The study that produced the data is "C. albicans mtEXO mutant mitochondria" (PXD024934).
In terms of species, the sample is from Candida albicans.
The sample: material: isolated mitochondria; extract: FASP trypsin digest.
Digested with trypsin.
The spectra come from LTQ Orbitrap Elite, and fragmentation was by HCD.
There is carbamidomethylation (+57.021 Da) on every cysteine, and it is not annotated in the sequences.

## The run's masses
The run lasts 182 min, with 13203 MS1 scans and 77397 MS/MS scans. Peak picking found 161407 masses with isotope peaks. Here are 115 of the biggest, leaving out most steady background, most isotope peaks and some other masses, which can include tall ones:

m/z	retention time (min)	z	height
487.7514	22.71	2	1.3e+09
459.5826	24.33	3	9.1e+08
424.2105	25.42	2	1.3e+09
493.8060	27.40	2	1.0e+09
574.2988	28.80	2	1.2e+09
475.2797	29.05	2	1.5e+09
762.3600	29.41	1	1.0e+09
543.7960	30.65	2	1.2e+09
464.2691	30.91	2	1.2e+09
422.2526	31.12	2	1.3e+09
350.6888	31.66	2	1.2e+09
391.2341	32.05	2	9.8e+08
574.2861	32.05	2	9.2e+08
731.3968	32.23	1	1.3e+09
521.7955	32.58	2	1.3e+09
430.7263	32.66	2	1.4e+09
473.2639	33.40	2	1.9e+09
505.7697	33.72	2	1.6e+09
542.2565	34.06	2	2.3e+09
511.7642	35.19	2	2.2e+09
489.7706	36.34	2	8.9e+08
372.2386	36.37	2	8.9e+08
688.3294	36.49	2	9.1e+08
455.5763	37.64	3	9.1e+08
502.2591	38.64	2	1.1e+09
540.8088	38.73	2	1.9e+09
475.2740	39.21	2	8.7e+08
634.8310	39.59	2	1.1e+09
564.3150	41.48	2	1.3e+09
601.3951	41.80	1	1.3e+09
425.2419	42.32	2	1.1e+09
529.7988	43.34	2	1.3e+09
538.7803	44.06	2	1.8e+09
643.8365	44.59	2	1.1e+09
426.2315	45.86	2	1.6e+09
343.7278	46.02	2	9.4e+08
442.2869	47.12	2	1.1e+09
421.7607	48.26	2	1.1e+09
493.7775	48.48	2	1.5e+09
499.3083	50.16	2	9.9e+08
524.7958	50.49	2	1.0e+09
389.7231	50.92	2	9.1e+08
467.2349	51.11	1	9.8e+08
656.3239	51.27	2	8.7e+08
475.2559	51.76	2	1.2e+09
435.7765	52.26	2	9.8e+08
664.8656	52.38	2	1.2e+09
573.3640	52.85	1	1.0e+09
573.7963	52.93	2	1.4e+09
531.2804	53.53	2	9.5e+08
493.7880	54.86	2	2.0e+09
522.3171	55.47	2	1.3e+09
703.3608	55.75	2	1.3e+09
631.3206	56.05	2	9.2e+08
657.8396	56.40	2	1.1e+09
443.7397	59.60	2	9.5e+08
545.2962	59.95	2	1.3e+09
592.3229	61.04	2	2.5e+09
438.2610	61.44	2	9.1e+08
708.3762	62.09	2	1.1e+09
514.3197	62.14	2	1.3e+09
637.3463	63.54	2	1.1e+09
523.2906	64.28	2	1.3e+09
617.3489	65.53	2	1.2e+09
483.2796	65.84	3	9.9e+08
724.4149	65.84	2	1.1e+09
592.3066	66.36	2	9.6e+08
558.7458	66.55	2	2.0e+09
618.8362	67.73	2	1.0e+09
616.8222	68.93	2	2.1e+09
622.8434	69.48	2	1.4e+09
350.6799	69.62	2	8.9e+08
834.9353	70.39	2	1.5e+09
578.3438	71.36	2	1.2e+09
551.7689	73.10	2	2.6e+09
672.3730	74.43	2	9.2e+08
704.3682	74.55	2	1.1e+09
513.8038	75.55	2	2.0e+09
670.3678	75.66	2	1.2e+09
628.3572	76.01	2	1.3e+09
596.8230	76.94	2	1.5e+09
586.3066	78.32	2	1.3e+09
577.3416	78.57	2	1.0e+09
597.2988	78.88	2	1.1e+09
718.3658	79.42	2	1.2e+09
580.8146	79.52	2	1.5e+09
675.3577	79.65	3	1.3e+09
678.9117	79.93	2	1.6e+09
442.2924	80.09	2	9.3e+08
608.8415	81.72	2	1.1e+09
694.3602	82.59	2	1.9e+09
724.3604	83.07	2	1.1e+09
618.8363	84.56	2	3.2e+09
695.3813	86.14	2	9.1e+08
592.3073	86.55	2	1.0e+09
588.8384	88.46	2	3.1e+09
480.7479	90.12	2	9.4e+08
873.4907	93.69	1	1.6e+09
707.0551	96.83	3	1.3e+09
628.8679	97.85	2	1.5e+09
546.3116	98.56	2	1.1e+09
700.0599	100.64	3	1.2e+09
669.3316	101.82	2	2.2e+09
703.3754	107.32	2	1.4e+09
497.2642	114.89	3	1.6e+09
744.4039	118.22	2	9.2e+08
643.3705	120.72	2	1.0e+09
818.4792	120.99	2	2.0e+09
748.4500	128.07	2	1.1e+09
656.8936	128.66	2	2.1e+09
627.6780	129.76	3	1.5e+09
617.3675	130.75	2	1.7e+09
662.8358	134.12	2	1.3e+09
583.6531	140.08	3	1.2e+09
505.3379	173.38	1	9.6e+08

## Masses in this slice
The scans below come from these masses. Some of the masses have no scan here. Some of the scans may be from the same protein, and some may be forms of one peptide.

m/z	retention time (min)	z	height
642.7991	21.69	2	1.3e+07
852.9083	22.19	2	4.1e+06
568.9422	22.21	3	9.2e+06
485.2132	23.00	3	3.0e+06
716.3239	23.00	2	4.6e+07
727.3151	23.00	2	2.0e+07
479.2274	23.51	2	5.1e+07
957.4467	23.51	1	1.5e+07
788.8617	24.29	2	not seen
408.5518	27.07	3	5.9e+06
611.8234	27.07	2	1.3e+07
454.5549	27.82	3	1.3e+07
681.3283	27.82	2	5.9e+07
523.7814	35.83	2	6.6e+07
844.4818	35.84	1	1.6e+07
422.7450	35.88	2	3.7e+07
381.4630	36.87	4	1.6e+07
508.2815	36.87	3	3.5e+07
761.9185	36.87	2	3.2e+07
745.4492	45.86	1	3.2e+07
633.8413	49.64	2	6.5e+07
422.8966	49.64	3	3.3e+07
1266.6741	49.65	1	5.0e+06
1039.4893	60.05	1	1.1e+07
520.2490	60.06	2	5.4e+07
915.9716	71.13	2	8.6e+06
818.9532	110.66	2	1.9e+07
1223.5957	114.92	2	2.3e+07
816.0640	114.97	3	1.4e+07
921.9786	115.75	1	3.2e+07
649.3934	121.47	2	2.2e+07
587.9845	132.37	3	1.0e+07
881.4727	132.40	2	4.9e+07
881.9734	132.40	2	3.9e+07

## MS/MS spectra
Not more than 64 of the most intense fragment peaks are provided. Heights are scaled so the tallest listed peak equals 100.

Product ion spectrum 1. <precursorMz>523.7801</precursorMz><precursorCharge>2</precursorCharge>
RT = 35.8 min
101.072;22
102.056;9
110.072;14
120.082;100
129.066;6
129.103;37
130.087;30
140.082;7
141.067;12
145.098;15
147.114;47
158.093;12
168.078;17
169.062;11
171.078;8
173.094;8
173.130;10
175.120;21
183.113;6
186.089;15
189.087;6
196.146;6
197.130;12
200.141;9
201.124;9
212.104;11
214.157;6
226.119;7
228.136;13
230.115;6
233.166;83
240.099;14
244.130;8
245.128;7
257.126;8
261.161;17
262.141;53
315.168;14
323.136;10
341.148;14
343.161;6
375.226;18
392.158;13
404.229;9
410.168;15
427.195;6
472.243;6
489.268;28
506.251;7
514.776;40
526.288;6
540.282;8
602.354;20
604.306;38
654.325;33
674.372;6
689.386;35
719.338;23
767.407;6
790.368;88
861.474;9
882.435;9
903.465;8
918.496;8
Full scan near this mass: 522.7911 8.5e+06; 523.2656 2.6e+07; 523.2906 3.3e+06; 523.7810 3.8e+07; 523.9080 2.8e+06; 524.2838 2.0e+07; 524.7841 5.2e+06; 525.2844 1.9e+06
What each peak is: 101.072 is a1+; 129.066 is internal GA; 129.103 is y1-H2O+; 130.087 is y1-NH3+; 145.098 is internal AT-CO; 147.114 is y1+; 158.093 is a2+; 168.078 is b2-H2O+; 169.062 is b2-NH3+; 171.078 is internal TS-H2O; 173.094 is internal AT; 173.130 is internal SL-CO; 183.113 is internal SL-H2O; 186.089 is b2+; 189.087 is internal TS; 200.141 is internal LN-CO; 201.124 is internal SL; 212.104 is internal GAT-H2O; 228.136 is internal LN; 230.115 is internal GAT; 240.099 is b3-NH3+; 244.130 is y2-H2O+; 257.126 is b3+; 262.141 is y2+; 315.168 is internal SLN; 341.148 is b4-NH3+; 343.161 is internal NID; 375.226 is y3+; 427.195 is b5-H2O+; 472.243 is y4-NH3+; 489.268 is y4+; 514.776 is precursor-H2O++; 540.282 is b6-H2O+; 602.354 is y5+; 654.325 is b7-H2O+; 689.386 is y6+; 767.407 is b8-H2O+; 861.474 is y8+; 882.435 is b9-H2O+; 918.496 is y9+
Sequences that fit:
* QGATSLNIDK [almost certain]

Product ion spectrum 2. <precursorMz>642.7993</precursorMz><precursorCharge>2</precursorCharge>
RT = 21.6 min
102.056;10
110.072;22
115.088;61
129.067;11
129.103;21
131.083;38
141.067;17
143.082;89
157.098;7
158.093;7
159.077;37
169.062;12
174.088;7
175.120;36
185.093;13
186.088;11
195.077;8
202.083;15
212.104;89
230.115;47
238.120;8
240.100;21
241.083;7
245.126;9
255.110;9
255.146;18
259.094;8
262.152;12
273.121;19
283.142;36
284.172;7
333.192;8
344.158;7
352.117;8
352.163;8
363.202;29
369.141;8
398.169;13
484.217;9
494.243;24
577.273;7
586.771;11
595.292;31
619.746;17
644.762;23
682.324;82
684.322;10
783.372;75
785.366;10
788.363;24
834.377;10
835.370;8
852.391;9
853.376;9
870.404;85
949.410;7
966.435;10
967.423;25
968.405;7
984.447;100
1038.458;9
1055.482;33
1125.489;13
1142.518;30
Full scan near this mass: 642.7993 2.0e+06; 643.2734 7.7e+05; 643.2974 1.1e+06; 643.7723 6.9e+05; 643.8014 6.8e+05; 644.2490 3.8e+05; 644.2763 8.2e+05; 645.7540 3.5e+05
What each peak is: 115.088 is a2+; 131.083 is internal AS-CO; 141.067 is internal AS-H2O; 143.082 is b2+; 158.093 is y1-NH3+; 159.077 is internal AS; 174.088 is internal NS-CO; 175.120 is y1+; 186.088 is internal AN; 202.083 is internal NS; 212.104 is b3-H2O+; 230.115 is b3+; 245.126 is y2-NH3+; 255.110 is internal SAN-H2O; 262.152 is y2+; 273.121 is internal SAN; 283.142 is b4-H2O+; 344.158 is internal ASAN; 363.202 is y3+; 398.169 is b5-NH3+; 484.217 is b6-H2O+; 494.243 is y4+; 595.292 is y5+; 682.324 is y6+; 783.372 is y7+; 852.391 is y8-H2O+; 853.376 is y8-NH3+; 870.404 is y8+; 966.435 is y9-H2O+; 967.423 is y9-NH3+; 984.447 is y9+; 1038.458 is y10-NH3+; 1055.482 is y10+; 1125.489 is y11-NH3+; 1142.518 is y11+
Sequences that fit:
* AASANSTSTMTSR [almost certain]

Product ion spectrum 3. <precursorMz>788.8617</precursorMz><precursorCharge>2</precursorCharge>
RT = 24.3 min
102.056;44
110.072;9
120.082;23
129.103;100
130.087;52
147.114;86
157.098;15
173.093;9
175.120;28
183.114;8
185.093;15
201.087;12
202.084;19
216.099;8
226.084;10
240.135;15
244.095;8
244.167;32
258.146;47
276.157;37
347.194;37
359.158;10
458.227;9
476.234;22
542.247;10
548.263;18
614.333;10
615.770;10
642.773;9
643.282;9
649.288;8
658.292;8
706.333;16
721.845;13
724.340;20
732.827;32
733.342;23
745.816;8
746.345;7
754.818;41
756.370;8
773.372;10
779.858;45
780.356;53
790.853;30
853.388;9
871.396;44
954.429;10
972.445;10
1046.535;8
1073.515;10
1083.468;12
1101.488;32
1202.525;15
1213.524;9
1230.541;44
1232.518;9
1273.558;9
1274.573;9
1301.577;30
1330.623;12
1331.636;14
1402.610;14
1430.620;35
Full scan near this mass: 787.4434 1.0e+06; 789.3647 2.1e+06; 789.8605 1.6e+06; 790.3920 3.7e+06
What each peak is: 102.056 is a1+; 129.103 is y1-H2O+; 130.087 is y1-NH3+; 147.114 is y1+; 173.093 is internal EA-CO; 201.087 is internal EA; 216.099 is a2+; 226.084 is b2-H2O+; 244.095 is b2+; 258.146 is y2-H2O+; 276.157 is y2+; 347.194 is y3+; 458.227 is y4-H2O+; 476.234 is y4+; 542.247 is b9-H2O++; 615.770 is b10++; 642.773 is b11-NH3++; 643.282 is b5+; 706.333 is y6+; 724.340 is y12++; 756.370 is b6+; 779.858 is precursor-H2O++; 780.356 is precursor-NH3++; 853.388 is b7-H2O+; 871.396 is b7+; 954.429 is b8-H2O+; 972.445 is b8+; 1073.515 is y9-NH3+; 1083.468 is b9-H2O+; 1101.488 is b9+; 1230.541 is b10+; 1301.577 is b11+; 1402.610 is a12+; 1430.620 is b12+
Sequences that fit:
* ENQDRIDTEEAEK [almost certain]

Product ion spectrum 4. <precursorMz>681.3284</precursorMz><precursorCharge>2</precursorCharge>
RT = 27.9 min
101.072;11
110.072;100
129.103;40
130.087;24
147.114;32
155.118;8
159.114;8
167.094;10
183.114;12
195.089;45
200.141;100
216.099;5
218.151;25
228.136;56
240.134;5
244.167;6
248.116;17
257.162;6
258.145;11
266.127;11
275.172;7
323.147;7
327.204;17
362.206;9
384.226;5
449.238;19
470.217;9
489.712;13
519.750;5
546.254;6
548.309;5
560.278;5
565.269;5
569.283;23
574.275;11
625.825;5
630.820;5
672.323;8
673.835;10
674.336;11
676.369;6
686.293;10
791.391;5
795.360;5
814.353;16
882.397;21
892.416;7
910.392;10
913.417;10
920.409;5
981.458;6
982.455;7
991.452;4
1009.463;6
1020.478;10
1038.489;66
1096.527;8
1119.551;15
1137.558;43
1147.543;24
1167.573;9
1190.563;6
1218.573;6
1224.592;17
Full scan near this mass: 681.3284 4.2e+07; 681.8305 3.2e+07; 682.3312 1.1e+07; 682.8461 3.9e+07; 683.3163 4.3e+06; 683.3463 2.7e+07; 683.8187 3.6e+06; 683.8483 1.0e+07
What each peak is: 101.072 is Imm-Q; 110.072 is Imm-H; 129.103 is y1-H2O+; 130.087 is y1-NH3+; 147.114 is y1+; 167.094 is a2+; 195.089 is b2+; 248.116 is b3-H2O+; 257.162 is y2-H2O+; 258.145 is y2-NH3+; 266.127 is b3+; 275.172 is y2+; 323.147 is b4+; 362.206 is y3+; 449.238 is y4+; 470.217 is b5+; 548.309 is y5+; 672.323 is precursor-H2O++; 676.369 is y6+; 686.293 is b7+; 791.391 is y7+; 814.353 is b8+; 913.417 is b9+; 1096.527 is y10+; 1167.573 is y11+; 1224.592 is y12+
Sequences that fit:
* HGAGFTDQVSSQK [almost certain]

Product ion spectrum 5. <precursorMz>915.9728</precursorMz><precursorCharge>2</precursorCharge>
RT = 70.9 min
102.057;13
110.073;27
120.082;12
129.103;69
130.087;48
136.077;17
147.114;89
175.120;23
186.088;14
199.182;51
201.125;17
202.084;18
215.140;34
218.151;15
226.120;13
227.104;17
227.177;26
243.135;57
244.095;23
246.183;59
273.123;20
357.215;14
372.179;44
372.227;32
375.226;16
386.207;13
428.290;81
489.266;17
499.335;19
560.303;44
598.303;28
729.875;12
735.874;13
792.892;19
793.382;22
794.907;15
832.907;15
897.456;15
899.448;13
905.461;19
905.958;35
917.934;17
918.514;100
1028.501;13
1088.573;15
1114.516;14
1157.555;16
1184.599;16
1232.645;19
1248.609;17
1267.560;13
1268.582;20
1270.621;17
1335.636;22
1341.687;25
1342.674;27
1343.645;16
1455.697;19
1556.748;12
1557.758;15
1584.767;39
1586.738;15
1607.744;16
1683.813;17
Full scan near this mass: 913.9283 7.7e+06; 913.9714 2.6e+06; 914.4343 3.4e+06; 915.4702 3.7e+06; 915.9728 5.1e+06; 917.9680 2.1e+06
What each peak is: 102.057 is Imm-E; 129.103 is y1-H2O+; 130.087 is y1-NH3+; 147.114 is y1+; 215.140 is a2+; 243.135 is b2+; 246.183 is y2+; 357.215 is y3-H2O+; 372.179 is b3+; 375.226 is y3+; 386.207 is internal VTNA; 489.266 is y4+; 560.303 is y5+; 729.875 is y13++; 792.892 is b14++; 899.448 is y8-H2O+; 1028.501 is b9+; 1157.555 is b10+; 1270.621 is b11+; 1341.687 is b12+; 1342.674 is y12-NH3+; 1455.697 is b13+; 1584.767 is b14+; 1683.813 is b15+
Sequences that fit:
* LEEVTNARDELANEVK at M+1 [almost certain]

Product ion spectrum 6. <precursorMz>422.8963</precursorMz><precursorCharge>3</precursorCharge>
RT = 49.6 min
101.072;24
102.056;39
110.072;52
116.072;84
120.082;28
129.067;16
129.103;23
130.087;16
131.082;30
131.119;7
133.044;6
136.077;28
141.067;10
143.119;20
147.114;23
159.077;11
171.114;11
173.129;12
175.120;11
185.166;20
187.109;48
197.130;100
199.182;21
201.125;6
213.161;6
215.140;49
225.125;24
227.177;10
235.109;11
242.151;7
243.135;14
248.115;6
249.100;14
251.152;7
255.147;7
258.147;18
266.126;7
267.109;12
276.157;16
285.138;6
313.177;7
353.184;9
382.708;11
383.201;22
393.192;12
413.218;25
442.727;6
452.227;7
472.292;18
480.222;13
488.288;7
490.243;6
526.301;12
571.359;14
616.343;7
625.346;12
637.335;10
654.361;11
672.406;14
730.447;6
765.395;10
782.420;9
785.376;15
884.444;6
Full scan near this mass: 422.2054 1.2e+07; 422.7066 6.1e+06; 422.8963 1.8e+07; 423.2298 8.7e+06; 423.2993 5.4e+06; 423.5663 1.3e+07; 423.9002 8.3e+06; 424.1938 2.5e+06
What each peak is: 101.072 is Imm-Q; 102.056 is a1+; 110.072 is Imm-H; 129.103 is y1-H2O+; 130.087 is y1-NH3+; 147.114 is y1+; 215.140 is a2+; 225.125 is b2-H2O+; 243.135 is b2+; 258.147 is y2-H2O+; 276.157 is y2+; 382.708 is y6-H2O++; 383.201 is y6-NH3++; 413.218 is y3+; 526.301 is y4+; 637.335 is y5-NH3+; 654.361 is y5+; 765.395 is y6-NH3+; 782.420 is y6+
Sequences that fit:
* ELELQQLHEK [almost certain]

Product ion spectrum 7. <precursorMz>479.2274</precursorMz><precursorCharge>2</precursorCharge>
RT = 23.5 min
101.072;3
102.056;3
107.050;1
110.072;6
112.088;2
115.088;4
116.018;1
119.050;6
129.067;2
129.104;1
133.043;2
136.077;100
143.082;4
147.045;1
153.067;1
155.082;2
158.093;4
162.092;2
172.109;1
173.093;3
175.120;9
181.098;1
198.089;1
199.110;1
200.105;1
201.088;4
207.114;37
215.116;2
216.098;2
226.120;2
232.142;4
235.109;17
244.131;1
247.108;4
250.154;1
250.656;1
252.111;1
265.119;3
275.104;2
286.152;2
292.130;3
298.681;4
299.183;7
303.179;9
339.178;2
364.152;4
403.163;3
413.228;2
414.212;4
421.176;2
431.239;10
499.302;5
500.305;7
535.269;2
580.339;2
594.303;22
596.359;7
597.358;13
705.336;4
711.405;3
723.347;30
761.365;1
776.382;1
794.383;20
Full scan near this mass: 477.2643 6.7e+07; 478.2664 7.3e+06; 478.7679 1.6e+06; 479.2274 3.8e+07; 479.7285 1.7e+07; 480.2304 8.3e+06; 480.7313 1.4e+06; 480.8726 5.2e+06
What each peak is: 101.072 is Imm-Q; 102.056 is Imm-E; 112.088 is Imm-R-NH3; 129.067 is internal AG; 136.077 is Imm-Y; 158.093 is y1-NH3+; 172.109 is internal QA-CO; 173.093 is internal AE-CO; 175.120 is y1+; 200.105 is internal QA; 201.088 is internal AE; 207.114 is a2+; 215.116 is y2-NH3+; 232.142 is y2+; 235.109 is b2+; 286.152 is y3-NH3+; 292.130 is internal YQ; 303.179 is y3+; 364.152 is b3+; 403.163 is internal EYQ-H2O; 413.228 is y4-H2O+; 414.212 is y4-NH3+; 421.176 is internal EYQ; 431.239 is y4+; 594.303 is y5+; 705.336 is y6-H2O+; 723.347 is y6+; 794.383 is y7+
Sequences that fit:
* YAEYQAGR [almost certain]

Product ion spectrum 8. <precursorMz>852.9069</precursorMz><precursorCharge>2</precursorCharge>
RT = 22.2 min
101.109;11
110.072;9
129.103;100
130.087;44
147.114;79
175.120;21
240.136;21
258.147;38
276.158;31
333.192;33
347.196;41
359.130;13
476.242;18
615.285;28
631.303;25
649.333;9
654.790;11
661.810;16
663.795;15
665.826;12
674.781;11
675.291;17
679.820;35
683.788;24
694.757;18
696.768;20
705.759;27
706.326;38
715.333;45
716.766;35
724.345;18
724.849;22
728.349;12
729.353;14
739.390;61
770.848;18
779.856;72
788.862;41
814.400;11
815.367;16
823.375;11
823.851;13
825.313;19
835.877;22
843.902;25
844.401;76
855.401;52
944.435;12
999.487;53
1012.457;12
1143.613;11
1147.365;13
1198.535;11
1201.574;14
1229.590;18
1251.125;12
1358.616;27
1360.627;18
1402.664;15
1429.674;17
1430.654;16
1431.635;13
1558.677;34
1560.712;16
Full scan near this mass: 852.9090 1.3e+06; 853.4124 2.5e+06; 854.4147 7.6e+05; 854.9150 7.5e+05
Compared with scan 3, this peptide measures about 128.09 Da heavier. Recurring here: scan 3's y1+, y2+, y3+, y4+, y6+ and y12++. Shifted by that mass, divided by the ion's charge: scan 3's b7+ to 999.487 (b8+ here), b9+ to 1229.590 (b10+ here), b10+ to 1358.616 (b11+ here), b10++ to 679.820 (b11++ here), b11+ to 1429.674 (b12+ here).
What each peak is: 101.109 is a1+; 129.103 is y1-H2O+; 130.087 is y1-NH3+; 147.114 is y1+; 240.136 is b2-H2O+; 258.147 is b2+; 276.158 is y2+; 347.196 is y3+; 476.242 is y4+; 615.285 is b5+; 679.820 is b11++; 706.326 is y6+; 715.333 is b12++; 724.345 is y12++; 724.849 is y12++ M+1; 770.848 is b13-H2O++; 779.856 is b13++; 788.862 is y13++; 843.902 is precursor-H2O++; 844.401 is precursor-NH3++; 999.487 is b8+; 1229.590 is b10+; 1358.616 is b11+; 1429.674 is b12+; 1430.654 is y12-NH3+; 1558.677 is b13+
Sequences that fit:
* KENQDRIDTEEAEK [almost certain]

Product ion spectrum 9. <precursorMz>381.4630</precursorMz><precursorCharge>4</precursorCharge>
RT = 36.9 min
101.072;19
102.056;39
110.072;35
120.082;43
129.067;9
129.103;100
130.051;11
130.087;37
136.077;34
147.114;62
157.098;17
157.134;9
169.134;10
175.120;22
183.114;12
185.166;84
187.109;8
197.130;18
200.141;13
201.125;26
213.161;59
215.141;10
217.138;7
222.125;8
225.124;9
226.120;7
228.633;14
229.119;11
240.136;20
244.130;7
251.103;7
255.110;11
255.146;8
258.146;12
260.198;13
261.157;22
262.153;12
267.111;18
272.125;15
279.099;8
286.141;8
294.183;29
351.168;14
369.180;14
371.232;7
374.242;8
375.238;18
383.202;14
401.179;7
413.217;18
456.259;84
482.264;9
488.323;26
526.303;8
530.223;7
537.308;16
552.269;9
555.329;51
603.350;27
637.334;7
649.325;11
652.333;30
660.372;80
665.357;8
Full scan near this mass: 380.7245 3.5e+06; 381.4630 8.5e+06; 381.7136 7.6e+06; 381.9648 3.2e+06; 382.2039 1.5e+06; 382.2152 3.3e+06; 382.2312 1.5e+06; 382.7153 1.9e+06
Relative to scan 6, the neutral mass is about 256.16 Da heavier. Shared peaks include scan 6's y1+, y3+ and y4+.
What each peak is: 101.072 is a1+; 102.056 is Imm-E; 110.072 is Imm-H; 129.103 is y1-H2O+; 130.087 is y1-NH3+; 147.114 is y1+; 240.136 is b2-NH3+; 258.146 is y2-H2O+; 369.180 is b3-NH3+; 383.202 is y6-NH3++; 413.217 is y3+; 482.264 is b4-NH3+; 526.303 is y4+; 637.334 is y5-NH3+
Sequences that fit:
* QKELELQQLHEK [highly likely]
Likely interfering peptide: VGDLISR (2+, m/z 380.22): 157.098 is b2+; 175.120 is y1+; 262.153 is y2+; 272.125 is b3+; 488.323 is y4+; 603.350 is y5+; 660.372 is y6+

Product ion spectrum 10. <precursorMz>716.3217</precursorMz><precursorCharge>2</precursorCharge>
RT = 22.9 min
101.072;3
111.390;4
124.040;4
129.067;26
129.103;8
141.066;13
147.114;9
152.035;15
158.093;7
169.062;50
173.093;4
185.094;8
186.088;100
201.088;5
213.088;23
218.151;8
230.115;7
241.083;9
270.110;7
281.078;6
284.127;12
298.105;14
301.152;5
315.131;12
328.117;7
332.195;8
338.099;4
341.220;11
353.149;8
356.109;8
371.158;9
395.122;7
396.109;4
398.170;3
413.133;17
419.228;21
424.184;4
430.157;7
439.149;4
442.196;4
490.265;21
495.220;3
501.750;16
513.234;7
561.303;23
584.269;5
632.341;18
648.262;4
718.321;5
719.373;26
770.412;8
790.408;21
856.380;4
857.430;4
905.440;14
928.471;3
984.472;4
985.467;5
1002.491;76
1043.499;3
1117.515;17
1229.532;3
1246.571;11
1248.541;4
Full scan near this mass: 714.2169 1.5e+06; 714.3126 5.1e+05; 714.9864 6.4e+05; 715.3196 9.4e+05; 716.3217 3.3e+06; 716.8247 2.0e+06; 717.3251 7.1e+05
What each peak is: 101.072 is Imm-Q; 129.103 is y1-H2O+; 147.114 is y1+; 158.093 is a2+; 169.062 is b2-NH3+; 185.094 is internal DP-CO; 186.088 is b2+; 213.088 is internal DP; 218.151 is y2+; 230.115 is internal ASA; 284.127 is internal PDA; 298.105 is b3-NH3+; 301.152 is internal ASAA; 315.131 is b3+; 328.117 is internal DPD; 332.195 is y3+; 371.158 is internal PDAS; 413.133 is b4-NH3+; 419.228 is y4+; 430.157 is b4+; 442.196 is internal PDASA; 490.265 is y5+; 501.750 is y11++; 513.234 is internal PDASAA; 561.303 is y6+; 632.341 is y7+; 719.373 is y8+; 790.408 is y9+; 905.440 is y10+; 984.472 is y11-H2O+; 985.467 is y11-NH3+; 1002.491 is y11+; 1117.515 is y12+; 1229.532 is y13-NH3+; 1246.571 is y13+
Sequences that fit:
* GQEDPDASAAASNAK [almost certain]

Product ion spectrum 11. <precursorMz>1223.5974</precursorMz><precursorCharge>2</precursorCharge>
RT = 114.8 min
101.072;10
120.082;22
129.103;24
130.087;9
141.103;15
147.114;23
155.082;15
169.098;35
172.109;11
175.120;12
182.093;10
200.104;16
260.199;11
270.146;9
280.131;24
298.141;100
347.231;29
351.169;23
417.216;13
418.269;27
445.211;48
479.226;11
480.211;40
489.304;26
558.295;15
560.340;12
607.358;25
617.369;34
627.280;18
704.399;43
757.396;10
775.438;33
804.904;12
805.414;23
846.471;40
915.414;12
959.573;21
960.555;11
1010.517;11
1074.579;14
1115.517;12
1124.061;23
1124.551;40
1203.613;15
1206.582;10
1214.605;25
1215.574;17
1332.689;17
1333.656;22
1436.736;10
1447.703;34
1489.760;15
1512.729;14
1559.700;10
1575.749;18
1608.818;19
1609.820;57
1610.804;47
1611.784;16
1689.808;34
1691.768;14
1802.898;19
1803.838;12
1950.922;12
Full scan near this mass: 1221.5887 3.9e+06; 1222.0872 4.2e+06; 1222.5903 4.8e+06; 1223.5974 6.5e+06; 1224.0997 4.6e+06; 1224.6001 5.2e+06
What each peak is: 101.072 is a1+; 120.082 is Imm-F; 129.103 is y1-H2O+; 130.087 is y1-NH3+; 141.103 is internal AP-CO; 147.114 is y1+; 169.098 is internal AP; 172.109 is a2+; 182.093 is b2-H2O+; 200.104 is b2+; 260.199 is y2+; 280.131 is b3-NH3+; 298.141 is internal PAE; 347.231 is y3+; 351.169 is b4-NH3+; 418.269 is y4+; 445.211 is internal PAEF; 479.226 is b5-H2O+; 480.211 is b5-NH3+; 489.304 is y5+; 558.295 is internal PAEFL; 560.340 is y6+; 617.369 is y7+; 627.280 is b6-NH3+; 704.399 is y8+; 757.396 is b7+; 775.438 is y9+; 846.471 is y10+; 959.573 is y11+; 1074.579 is y12+; 1115.517 is y22-NH3++; 1124.061 is y22++; 1203.613 is y13+; 1214.605 is precursor-H2O++; 1332.689 is y14+; 1447.703 is y15+; 1575.749 is y16+; 1689.808 is y17+; 1802.898 is y18+
Sequences that fit:
* QAPAEFLNQDEEDLAASGAAASLK [almost certain]

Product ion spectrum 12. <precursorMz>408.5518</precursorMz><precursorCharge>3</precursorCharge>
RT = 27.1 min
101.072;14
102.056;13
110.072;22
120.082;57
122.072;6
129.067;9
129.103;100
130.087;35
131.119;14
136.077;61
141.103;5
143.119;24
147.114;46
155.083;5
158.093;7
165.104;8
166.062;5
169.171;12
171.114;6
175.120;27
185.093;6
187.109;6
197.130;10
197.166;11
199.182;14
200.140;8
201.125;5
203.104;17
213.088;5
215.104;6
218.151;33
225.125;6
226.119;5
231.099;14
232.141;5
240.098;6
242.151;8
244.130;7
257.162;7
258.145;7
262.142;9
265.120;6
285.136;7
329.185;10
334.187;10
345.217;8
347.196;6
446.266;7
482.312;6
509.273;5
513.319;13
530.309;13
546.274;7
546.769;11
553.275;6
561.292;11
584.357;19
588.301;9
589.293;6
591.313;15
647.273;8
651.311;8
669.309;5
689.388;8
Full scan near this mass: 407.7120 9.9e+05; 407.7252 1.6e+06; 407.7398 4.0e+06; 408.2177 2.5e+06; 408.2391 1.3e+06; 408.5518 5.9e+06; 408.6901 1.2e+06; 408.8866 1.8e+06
What each peak is: 101.072 is Imm-Q; 102.056 is Imm-E; 129.103 is y1-H2O+; 130.087 is y1-NH3+; 136.077 is Imm-Y; 147.114 is y1+; 200.140 is y2-H2O+; 201.125 is y2-NH3+; 218.151 is y2+; 225.125 is b2-NH3+; 242.151 is b2+; 329.185 is y3-H2O+; 347.196 is y3+; 446.266 is y4+; 546.274 is y9-H2O++; 546.769 is y9-NH3++; 561.292 is y5+; 689.388 is y6+
Sequences that fit:
* LQEYKDVEAK at M+1 [almost certain]

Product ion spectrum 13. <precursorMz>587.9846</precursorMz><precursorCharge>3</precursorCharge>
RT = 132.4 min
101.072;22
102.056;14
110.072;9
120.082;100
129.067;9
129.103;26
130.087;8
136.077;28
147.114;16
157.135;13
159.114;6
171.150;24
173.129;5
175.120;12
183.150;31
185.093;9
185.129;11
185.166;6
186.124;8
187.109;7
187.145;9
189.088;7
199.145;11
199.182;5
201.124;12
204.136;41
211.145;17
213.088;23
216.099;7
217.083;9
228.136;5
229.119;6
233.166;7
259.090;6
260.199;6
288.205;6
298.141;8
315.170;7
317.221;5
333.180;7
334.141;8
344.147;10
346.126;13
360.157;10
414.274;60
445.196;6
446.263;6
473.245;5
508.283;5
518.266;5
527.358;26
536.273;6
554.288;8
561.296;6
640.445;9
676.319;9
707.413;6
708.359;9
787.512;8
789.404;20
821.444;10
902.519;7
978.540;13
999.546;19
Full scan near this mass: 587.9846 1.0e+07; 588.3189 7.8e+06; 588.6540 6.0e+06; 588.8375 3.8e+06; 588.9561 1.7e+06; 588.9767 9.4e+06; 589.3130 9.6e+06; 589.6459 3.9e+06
What each peak is: 101.072 is Imm-Q; 102.056 is Imm-E; 129.103 is y1-H2O+; 130.087 is y1-NH3+; 136.077 is Imm-Y; 147.114 is y1+; 157.135 is a2+; 185.129 is b2+; 186.124 is y2-H2O+; 187.109 is y2-NH3+; 204.136 is y2+; 315.170 is y3-H2O+; 333.180 is y3+; 344.147 is internal LDD; 446.263 is y4+; 508.283 is a5+; 518.266 is b5-H2O+; 536.273 is b5+; 554.288 is internal PILDD; 561.296 is y5+; 676.319 is y6+; 789.404 is y7+; 999.546 is y9+
Sequences that fit:
* LASTYVQPILDDIEGK [almost certain]

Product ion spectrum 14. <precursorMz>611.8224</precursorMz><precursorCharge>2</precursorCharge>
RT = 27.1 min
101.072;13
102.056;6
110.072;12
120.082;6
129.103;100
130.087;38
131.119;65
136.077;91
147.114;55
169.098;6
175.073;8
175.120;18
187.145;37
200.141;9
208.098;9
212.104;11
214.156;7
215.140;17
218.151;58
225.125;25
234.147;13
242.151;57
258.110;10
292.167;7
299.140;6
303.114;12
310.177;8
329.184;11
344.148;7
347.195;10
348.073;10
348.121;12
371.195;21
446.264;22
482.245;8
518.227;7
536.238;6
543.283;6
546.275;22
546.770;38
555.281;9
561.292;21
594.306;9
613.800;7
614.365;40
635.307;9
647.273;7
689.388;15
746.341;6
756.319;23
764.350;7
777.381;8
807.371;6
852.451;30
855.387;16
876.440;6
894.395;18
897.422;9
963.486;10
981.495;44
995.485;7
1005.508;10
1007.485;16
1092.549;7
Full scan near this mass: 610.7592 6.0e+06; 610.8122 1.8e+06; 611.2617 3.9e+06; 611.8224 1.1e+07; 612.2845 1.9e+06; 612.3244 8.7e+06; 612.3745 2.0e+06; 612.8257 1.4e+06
What each peak is: 101.072 is Imm-Q; 102.056 is Imm-E; 129.103 is y1-H2O+; 130.087 is y1-NH3+; 136.077 is Imm-Y; 147.114 is y1+; 200.141 is y2-H2O+; 214.156 is a2+; 218.151 is y2+; 225.125 is b2-NH3+; 242.151 is b2+; 258.110 is internal QE; 292.167 is internal YK; 329.184 is y3-H2O+; 344.148 is internal DVE; 347.195 is y3+; 371.195 is b3+; 446.264 is y4+; 482.245 is y8-H2O++; 536.238 is internal EYKD; 543.283 is y5-H2O+; 546.275 is y9-H2O++; 546.770 is y9-NH3++; 555.281 is y9++; 561.292 is y5+; 689.388 is y6+; 777.381 is b6+; 852.451 is y7+; 963.486 is y8-H2O+; 981.495 is y8+
Sequences that fit:
* LQEYKDVEAK [almost certain]

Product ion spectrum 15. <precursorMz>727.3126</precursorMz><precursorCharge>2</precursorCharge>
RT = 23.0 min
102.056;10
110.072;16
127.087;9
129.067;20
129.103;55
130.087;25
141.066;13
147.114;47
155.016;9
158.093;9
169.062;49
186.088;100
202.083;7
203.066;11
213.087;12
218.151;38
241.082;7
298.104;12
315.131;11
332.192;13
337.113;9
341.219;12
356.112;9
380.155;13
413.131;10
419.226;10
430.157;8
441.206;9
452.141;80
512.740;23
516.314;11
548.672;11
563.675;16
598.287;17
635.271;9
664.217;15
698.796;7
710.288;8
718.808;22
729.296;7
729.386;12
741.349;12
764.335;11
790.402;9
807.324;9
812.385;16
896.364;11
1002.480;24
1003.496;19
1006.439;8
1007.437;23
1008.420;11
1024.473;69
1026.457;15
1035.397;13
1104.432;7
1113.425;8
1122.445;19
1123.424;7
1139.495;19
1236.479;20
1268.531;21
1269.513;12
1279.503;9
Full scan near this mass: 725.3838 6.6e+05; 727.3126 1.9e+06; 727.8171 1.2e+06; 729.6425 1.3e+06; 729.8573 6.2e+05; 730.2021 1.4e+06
Compared with scan 10, this peptide measures about 21.98 Da heavier. Shared peaks include that scan's b2+, b3+, b4+, y1+, y2+, y3+, y4+ and y9+. Moved by the same mass, divided by the ion's charge: that scan's y11+ to 1024.473, y11++ to 512.740, y12+ to 1139.495, y13+ to 1268.531.
What each peak is: 102.056 is Imm-E; 129.103 is y1-H2O+; 130.087 is y1-NH3+; 147.114 is y1+; 158.093 is a2+; 169.062 is b2-NH3+; 186.088 is b2+; 202.083 is internal SN; 213.087 is internal DP; 218.151 is y2+; 298.104 is b3-NH3+; 315.131 is b3+; 332.192 is y3+; 413.131 is b4-NH3+; 419.226 is y4+; 430.157 is b4+; 512.740 is y11++; 664.217 is b6+; 698.796 is y14++; 718.808 is precursor-NH3++; 790.402 is y9+; 1006.439 is y11-H2O+; 1007.437 is y11-NH3+; 1024.473 is y11+; 1035.397 is b11+; 1104.432 is b12-H2O+; 1122.445 is b12+; 1139.495 is y12+; 1236.479 is b13+; 1268.531 is y13+
Sequences that fit:
* GQEDPDASAAASNAK with a sodium ion in place of a proton (+21.982 Da); the site is not settled [highly likely]

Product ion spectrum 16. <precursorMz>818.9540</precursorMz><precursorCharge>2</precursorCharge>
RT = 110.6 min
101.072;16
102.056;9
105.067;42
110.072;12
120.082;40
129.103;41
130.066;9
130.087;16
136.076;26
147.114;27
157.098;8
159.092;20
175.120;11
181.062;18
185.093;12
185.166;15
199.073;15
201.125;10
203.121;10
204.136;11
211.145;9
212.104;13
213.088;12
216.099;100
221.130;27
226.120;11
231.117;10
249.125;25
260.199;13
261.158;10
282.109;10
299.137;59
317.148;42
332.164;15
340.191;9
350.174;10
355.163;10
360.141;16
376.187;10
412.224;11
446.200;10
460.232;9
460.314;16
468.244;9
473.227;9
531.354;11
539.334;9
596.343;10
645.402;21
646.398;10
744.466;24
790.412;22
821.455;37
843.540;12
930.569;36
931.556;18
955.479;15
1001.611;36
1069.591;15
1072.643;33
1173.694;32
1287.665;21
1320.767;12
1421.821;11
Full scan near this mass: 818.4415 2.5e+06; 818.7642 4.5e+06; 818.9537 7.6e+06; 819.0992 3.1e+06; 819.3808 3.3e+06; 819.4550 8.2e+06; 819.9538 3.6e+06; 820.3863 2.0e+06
What each peak is: 101.072 is Imm-Q; 120.082 is Imm-F; 129.103 is y1-H2O+; 130.087 is y1-NH3+; 147.114 is y1+; 199.073 is b2-NH3+; 201.125 is internal SL; 216.099 is b2+; 221.130 is internal TF-CO; 249.125 is internal TF; 260.199 is y2+; 299.137 is b3-H2O+; 317.148 is b3+; 332.164 is internal TFT-H2O; 350.174 is internal TFT; 460.314 is y4+; 531.354 is y5+; 645.402 is y6+; 744.466 is y7+; 843.540 is y8+; 930.569 is y9+; 1001.611 is y10+; 1072.643 is y11+; 1173.694 is y12+; 1320.767 is y13+; 1421.821 is y14+
Sequences that fit:
* SQTFTAASVVNASLLK [almost certain]

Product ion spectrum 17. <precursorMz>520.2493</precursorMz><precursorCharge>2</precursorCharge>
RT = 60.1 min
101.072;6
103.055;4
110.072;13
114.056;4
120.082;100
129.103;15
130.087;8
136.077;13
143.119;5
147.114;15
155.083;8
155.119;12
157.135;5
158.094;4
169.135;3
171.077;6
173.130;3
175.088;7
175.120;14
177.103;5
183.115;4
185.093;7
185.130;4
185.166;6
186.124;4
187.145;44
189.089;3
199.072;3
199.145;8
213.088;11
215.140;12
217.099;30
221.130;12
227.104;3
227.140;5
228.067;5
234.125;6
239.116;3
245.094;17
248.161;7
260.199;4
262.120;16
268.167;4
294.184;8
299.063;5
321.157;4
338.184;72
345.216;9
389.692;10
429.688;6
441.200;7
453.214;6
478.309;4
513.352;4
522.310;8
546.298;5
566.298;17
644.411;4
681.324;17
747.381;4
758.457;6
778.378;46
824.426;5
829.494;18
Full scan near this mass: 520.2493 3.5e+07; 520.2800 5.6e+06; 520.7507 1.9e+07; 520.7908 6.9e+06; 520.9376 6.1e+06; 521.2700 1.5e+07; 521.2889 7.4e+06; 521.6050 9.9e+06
What each peak is: 120.082 is Imm-F; 136.077 is Imm-Y; 158.094 is y1-NH3+; 175.120 is y1+; 185.093 is internal PD-CO; 213.088 is internal PD; 234.125 is a2+; 245.094 is b2-NH3+; 262.120 is b2+; 321.157 is y2-NH3+; 338.184 is y2+; 389.692 is y6++; 441.200 is internal PDLD; 453.214 is y3+; 566.298 is y4+; 681.324 is y5+; 778.378 is y6+
Sequences that fit:
* FNPDLDYR [almost certain]

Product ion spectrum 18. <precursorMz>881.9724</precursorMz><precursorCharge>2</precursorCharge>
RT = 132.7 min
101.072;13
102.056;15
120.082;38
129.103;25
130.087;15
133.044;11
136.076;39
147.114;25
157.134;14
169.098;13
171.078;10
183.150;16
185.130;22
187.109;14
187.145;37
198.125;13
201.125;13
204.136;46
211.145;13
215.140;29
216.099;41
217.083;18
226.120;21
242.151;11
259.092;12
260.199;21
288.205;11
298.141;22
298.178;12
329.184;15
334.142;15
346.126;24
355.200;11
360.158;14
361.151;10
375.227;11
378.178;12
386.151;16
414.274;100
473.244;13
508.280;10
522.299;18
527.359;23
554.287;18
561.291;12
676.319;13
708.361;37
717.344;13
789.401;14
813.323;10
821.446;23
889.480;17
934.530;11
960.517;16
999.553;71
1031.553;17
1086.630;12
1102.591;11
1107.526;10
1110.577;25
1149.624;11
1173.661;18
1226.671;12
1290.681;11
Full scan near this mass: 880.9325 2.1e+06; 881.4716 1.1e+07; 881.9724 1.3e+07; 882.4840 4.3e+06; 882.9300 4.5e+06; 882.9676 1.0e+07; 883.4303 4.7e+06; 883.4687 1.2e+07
What each peak is: 101.072 is Imm-Q; 102.056 is Imm-E; 129.103 is y1-H2O+; 130.087 is y1-NH3+; 136.076 is Imm-Y; 147.114 is y1+; 157.134 is a2+; 185.130 is b2+; 187.109 is y2-NH3+; 204.136 is y2+; 355.200 is b4-H2O+; 554.287 is internal PILDD; 561.291 is y5+; 676.319 is y6+; 789.401 is y7+; 1086.630 is b10+; 1110.577 is y10-NH3+; 1226.671 is y11+
Sequences that fit:
* LASTYVQPILDDIEGK at M+1 [almost certain]

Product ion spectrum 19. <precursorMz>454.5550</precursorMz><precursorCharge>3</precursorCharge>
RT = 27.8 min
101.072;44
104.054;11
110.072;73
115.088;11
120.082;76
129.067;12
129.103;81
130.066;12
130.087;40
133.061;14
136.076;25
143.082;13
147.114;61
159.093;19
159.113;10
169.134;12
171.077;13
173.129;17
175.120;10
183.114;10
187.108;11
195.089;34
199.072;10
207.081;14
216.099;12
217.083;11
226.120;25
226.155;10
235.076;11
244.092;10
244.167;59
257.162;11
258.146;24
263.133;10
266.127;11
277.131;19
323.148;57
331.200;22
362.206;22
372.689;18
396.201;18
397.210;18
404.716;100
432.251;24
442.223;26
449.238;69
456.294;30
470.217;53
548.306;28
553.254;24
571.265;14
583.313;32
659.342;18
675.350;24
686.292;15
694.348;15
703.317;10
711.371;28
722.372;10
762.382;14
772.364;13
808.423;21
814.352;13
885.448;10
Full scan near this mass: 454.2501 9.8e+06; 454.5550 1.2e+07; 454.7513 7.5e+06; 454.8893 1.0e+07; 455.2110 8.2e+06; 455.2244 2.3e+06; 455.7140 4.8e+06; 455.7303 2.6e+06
Same neutral mass as scan 4, at another charge and at about the same time. Recurring here: scan 4's b4+, b5+, b7+, b8+, y1+, y3+, y4+ and y5+.
What each peak is: 101.072 is Imm-Q; 110.072 is Imm-H; 120.082 is Imm-F; 129.067 is internal GA; 129.103 is y1-H2O+; 130.087 is y1-NH3+; 147.114 is y1+; 159.113 is internal VS-CO; 187.108 is internal VS; 195.089 is b2+; 199.072 is internal TD-H2O; 216.099 is internal SQ; 217.083 is internal TD; 244.092 is internal DQ; 257.162 is y2-H2O+; 258.146 is y2-NH3+; 266.127 is b3+; 277.131 is b6-H2O++; 323.148 is b4+; 362.206 is y3+; 396.201 is y7++; 442.223 is a5+; 449.238 is y4+; 470.217 is b5+; 548.306 is y5+; 553.254 is b6-H2O+; 571.265 is b6+; 659.342 is y6-NH3+; 686.292 is b7+; 814.352 is b8+
Sequences that fit:
* HGAGFTDQVSSQK [almost certain]

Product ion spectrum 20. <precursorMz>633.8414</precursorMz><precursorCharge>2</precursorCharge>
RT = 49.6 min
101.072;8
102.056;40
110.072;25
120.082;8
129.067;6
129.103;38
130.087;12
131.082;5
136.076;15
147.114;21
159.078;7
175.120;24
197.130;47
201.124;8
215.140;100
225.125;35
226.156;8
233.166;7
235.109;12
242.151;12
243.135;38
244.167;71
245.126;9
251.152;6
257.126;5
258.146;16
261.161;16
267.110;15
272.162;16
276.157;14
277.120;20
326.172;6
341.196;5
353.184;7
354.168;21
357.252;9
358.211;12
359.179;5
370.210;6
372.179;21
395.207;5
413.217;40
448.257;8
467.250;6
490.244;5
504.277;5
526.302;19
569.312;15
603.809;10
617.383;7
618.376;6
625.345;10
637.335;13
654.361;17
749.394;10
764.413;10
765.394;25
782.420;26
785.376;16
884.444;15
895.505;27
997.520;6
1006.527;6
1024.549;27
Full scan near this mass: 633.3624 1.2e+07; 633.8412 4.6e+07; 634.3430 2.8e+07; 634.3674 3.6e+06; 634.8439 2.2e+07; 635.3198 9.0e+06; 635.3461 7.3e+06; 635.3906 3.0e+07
The same neutral mass as scan 6, at another charge and at about the same time. Recurring here: scan 6's b2+, y1+, y2+, y3+, y4+, y5+ and y6+.
What each peak is: 101.072 is Imm-Q; 102.056 is a1+; 110.072 is Imm-H; 129.103 is y1-H2O+; 130.087 is y1-NH3+; 147.114 is y1+; 215.140 is a2+; 225.125 is b2-H2O+; 242.151 is internal LQ; 243.135 is b2+; 251.152 is internal LH; 257.126 is internal QQ; 258.146 is y2-H2O+; 267.110 is internal HE; 276.157 is y2+; 354.168 is b3-H2O+; 370.210 is internal LQQ; 372.179 is b3+; 395.207 is y3-H2O+; 413.217 is y3+; 448.257 is y7++; 467.250 is b4-H2O+; 526.302 is y4+; 637.335 is y5-NH3+; 654.361 is y5+; 764.413 is y6-H2O+; 765.394 is y6-NH3+; 782.420 is y6+; 895.505 is y7+; 1024.549 is y8+
Sequences that fit:
* ELELQQLHEK [almost certain]

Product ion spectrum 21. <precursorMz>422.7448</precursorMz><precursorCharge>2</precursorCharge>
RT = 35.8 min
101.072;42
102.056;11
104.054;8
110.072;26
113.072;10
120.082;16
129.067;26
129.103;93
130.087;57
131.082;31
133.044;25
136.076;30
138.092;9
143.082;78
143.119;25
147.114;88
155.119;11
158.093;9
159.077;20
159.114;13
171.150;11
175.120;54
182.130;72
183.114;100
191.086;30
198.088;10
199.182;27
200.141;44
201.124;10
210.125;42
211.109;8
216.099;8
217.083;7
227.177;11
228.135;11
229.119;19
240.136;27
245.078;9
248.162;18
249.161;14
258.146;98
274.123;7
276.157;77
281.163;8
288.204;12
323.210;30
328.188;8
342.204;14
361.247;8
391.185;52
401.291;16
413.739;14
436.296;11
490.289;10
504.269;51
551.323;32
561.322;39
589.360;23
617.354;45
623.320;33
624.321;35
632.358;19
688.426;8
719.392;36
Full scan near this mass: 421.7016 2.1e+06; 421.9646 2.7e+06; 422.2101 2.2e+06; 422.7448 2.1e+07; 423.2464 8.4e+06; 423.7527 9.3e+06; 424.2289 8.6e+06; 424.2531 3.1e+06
What each peak is: 101.072 is a1+; 102.056 is Imm-E; 129.103 is y1-H2O+; 130.087 is y1-NH3+; 147.114 is y1+; 200.141 is a2+; 210.125 is b2-H2O+; 211.109 is b2-NH3+; 228.135 is b2+; 258.146 is y2-H2O+; 276.157 is y2+; 323.210 is b3-H2O+; 342.204 is internal LLD; 391.185 is y3+; 413.739 is precursor-H2O++; 436.296 is b4-H2O+; 504.269 is y4+; 551.323 is b5-H2O+; 617.354 is y5+
Sequences that fit:
* QVLLDEK [almost certain]

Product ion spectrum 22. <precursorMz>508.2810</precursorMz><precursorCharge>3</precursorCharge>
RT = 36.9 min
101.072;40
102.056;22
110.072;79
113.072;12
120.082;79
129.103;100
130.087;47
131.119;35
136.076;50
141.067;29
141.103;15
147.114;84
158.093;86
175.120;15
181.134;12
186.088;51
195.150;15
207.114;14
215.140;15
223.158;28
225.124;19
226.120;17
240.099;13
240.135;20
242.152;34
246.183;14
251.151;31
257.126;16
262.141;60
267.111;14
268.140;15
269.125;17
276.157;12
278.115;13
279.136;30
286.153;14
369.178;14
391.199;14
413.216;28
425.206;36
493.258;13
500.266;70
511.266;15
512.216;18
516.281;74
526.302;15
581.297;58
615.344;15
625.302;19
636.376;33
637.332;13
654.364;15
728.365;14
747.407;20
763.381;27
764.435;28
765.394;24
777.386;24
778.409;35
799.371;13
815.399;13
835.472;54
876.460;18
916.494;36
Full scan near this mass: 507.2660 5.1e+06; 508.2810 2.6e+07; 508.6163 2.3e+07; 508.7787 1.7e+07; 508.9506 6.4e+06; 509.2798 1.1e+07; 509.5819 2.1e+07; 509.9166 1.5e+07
The same neutral mass as scan 9, at another charge and at about the same time. Recurring here: that scan's y1+, y3+ and y4+.
What each peak is: 101.072 is a1+; 102.056 is Imm-E; 110.072 is Imm-H; 120.082 is b2-H2O++; 129.103 is y1-H2O+; 130.087 is y1-NH3+; 147.114 is y1+; 207.114 is y3++; 240.135 is b2-NH3+; 276.157 is y2+; 369.178 is b3-NH3+; 413.216 is y3+; 526.302 is y4+; 615.344 is b10-H2O++; 637.332 is y5-NH3+; 654.364 is y5+; 765.394 is y6-NH3+
Sequences that fit:
* QKELELQQLHEK [highly likely]

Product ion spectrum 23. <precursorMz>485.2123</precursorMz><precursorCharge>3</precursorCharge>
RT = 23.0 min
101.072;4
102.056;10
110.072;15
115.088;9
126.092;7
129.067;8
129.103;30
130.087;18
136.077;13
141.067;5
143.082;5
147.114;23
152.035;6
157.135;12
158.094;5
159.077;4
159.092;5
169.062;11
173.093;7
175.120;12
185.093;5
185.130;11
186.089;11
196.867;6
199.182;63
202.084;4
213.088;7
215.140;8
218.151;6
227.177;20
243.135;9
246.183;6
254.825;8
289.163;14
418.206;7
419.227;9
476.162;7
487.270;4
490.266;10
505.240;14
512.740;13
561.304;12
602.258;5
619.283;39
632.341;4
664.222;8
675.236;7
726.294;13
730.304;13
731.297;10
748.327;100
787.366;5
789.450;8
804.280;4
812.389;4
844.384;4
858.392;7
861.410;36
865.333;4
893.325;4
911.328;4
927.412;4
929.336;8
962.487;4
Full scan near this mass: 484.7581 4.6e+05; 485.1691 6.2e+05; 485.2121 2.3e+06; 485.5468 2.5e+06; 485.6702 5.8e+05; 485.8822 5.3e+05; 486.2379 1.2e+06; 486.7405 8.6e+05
Same neutral mass as scan 15, in a different charge state and at about the same time. Shared peaks include that scan's b2+, b6+, y1+, y2+, y4+ and y11++.
What each peak is: 101.072 is Imm-Q; 102.056 is Imm-E; 129.103 is y1-H2O+; 130.087 is y1-NH3+; 147.114 is y1+; 158.094 is a2+; 169.062 is b2-NH3+; 186.089 is b2+; 218.151 is y2+; 419.227 is y4+; 490.266 is y5+; 512.740 is y11++; 561.304 is y6+; 632.341 is y7+; 664.222 is b6+; 804.280 is b8-H2O+; 865.333 is a9+; 893.325 is b9+; 927.412 is y10+
Sequences that fit:
* GQEDPDASAAASNAK, carrying a sodium ion in place of a proton (+21.982 Da) at an undetermined site [highly likely]

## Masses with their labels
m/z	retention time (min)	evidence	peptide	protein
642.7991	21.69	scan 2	AASANSTSTMTSR	EIS1
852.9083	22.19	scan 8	KENQDRIDTEEAEK	EIS1
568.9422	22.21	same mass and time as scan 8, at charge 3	KENQDRIDTEEAEK	EIS1
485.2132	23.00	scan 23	GQEDPDASAAASNAK plus a sodium ion in place of a proton (+21.982 Da), site not determined	EIS1
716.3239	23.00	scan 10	GQEDPDASAAASNAK	EIS1
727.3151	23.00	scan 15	GQEDPDASAAASNAK, carrying a sodium ion in place of a proton (+21.982 Da) at an undetermined site	EIS1
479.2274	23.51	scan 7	YAEYQAGR	EIS1
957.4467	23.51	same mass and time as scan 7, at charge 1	YAEYQAGR	EIS1
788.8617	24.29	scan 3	ENQDRIDTEEAEK	EIS1
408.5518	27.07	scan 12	LQEYKDVEAK at M+1	EIS1
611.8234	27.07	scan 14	LQEYKDVEAK	EIS1
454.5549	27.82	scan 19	HGAGFTDQVSSQK	EIS1
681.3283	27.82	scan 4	HGAGFTDQVSSQK	EIS1
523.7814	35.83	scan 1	QGATSLNIDK	EIS1
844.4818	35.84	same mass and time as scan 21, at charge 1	QVLLDEK	EIS1
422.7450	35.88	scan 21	QVLLDEK	EIS1
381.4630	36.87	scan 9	QKELELQQLHEK	EIS1
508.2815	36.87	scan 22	QKELELQQLHEK	EIS1
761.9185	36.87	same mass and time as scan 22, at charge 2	QKELELQQLHEK	EIS1
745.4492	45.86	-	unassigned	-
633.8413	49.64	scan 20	ELELQQLHEK	EIS1
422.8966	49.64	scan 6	ELELQQLHEK	EIS1
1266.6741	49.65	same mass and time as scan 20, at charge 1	ELELQQLHEK	EIS1
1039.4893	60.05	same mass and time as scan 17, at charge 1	FNPDLDYR	EIS1
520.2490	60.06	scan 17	FNPDLDYR	EIS1
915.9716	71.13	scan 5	LEEVTNARDELANEVK at M+1	EIS1
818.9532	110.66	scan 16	SQTFTAASVVNASLLK	EIS1
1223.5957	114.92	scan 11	QAPAEFLNQDEEDLAASGAAASLK	EIS1
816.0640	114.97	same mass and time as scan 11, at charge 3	QAPAEFLNQDEEDLAASGAAASLK	EIS1
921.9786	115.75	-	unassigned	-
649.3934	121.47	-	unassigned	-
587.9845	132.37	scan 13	LASTYVQPILDDIEGK	EIS1
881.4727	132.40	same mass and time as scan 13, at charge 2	LASTYVQPILDDIEGK	EIS1
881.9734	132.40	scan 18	LASTYVQPILDDIEGK at M+1	EIS1

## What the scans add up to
- Scans 1, 2, 3, 4, 5, 6, 7, 8, 9, 10, 11, 12, 13, 14, 15, 16, 17, 18, 19, 20, 21, 22 and 23: 16 peptides of Eisosome protein 1 (EIS1, A0A1D8PJ10). These scans cover residues 87-101, 130-142, 158-167, 184-191, 197-233, 235-250, 317-332, 345-356, 394-401, 409-418, 424-444 and 477-492 of its 816 residues.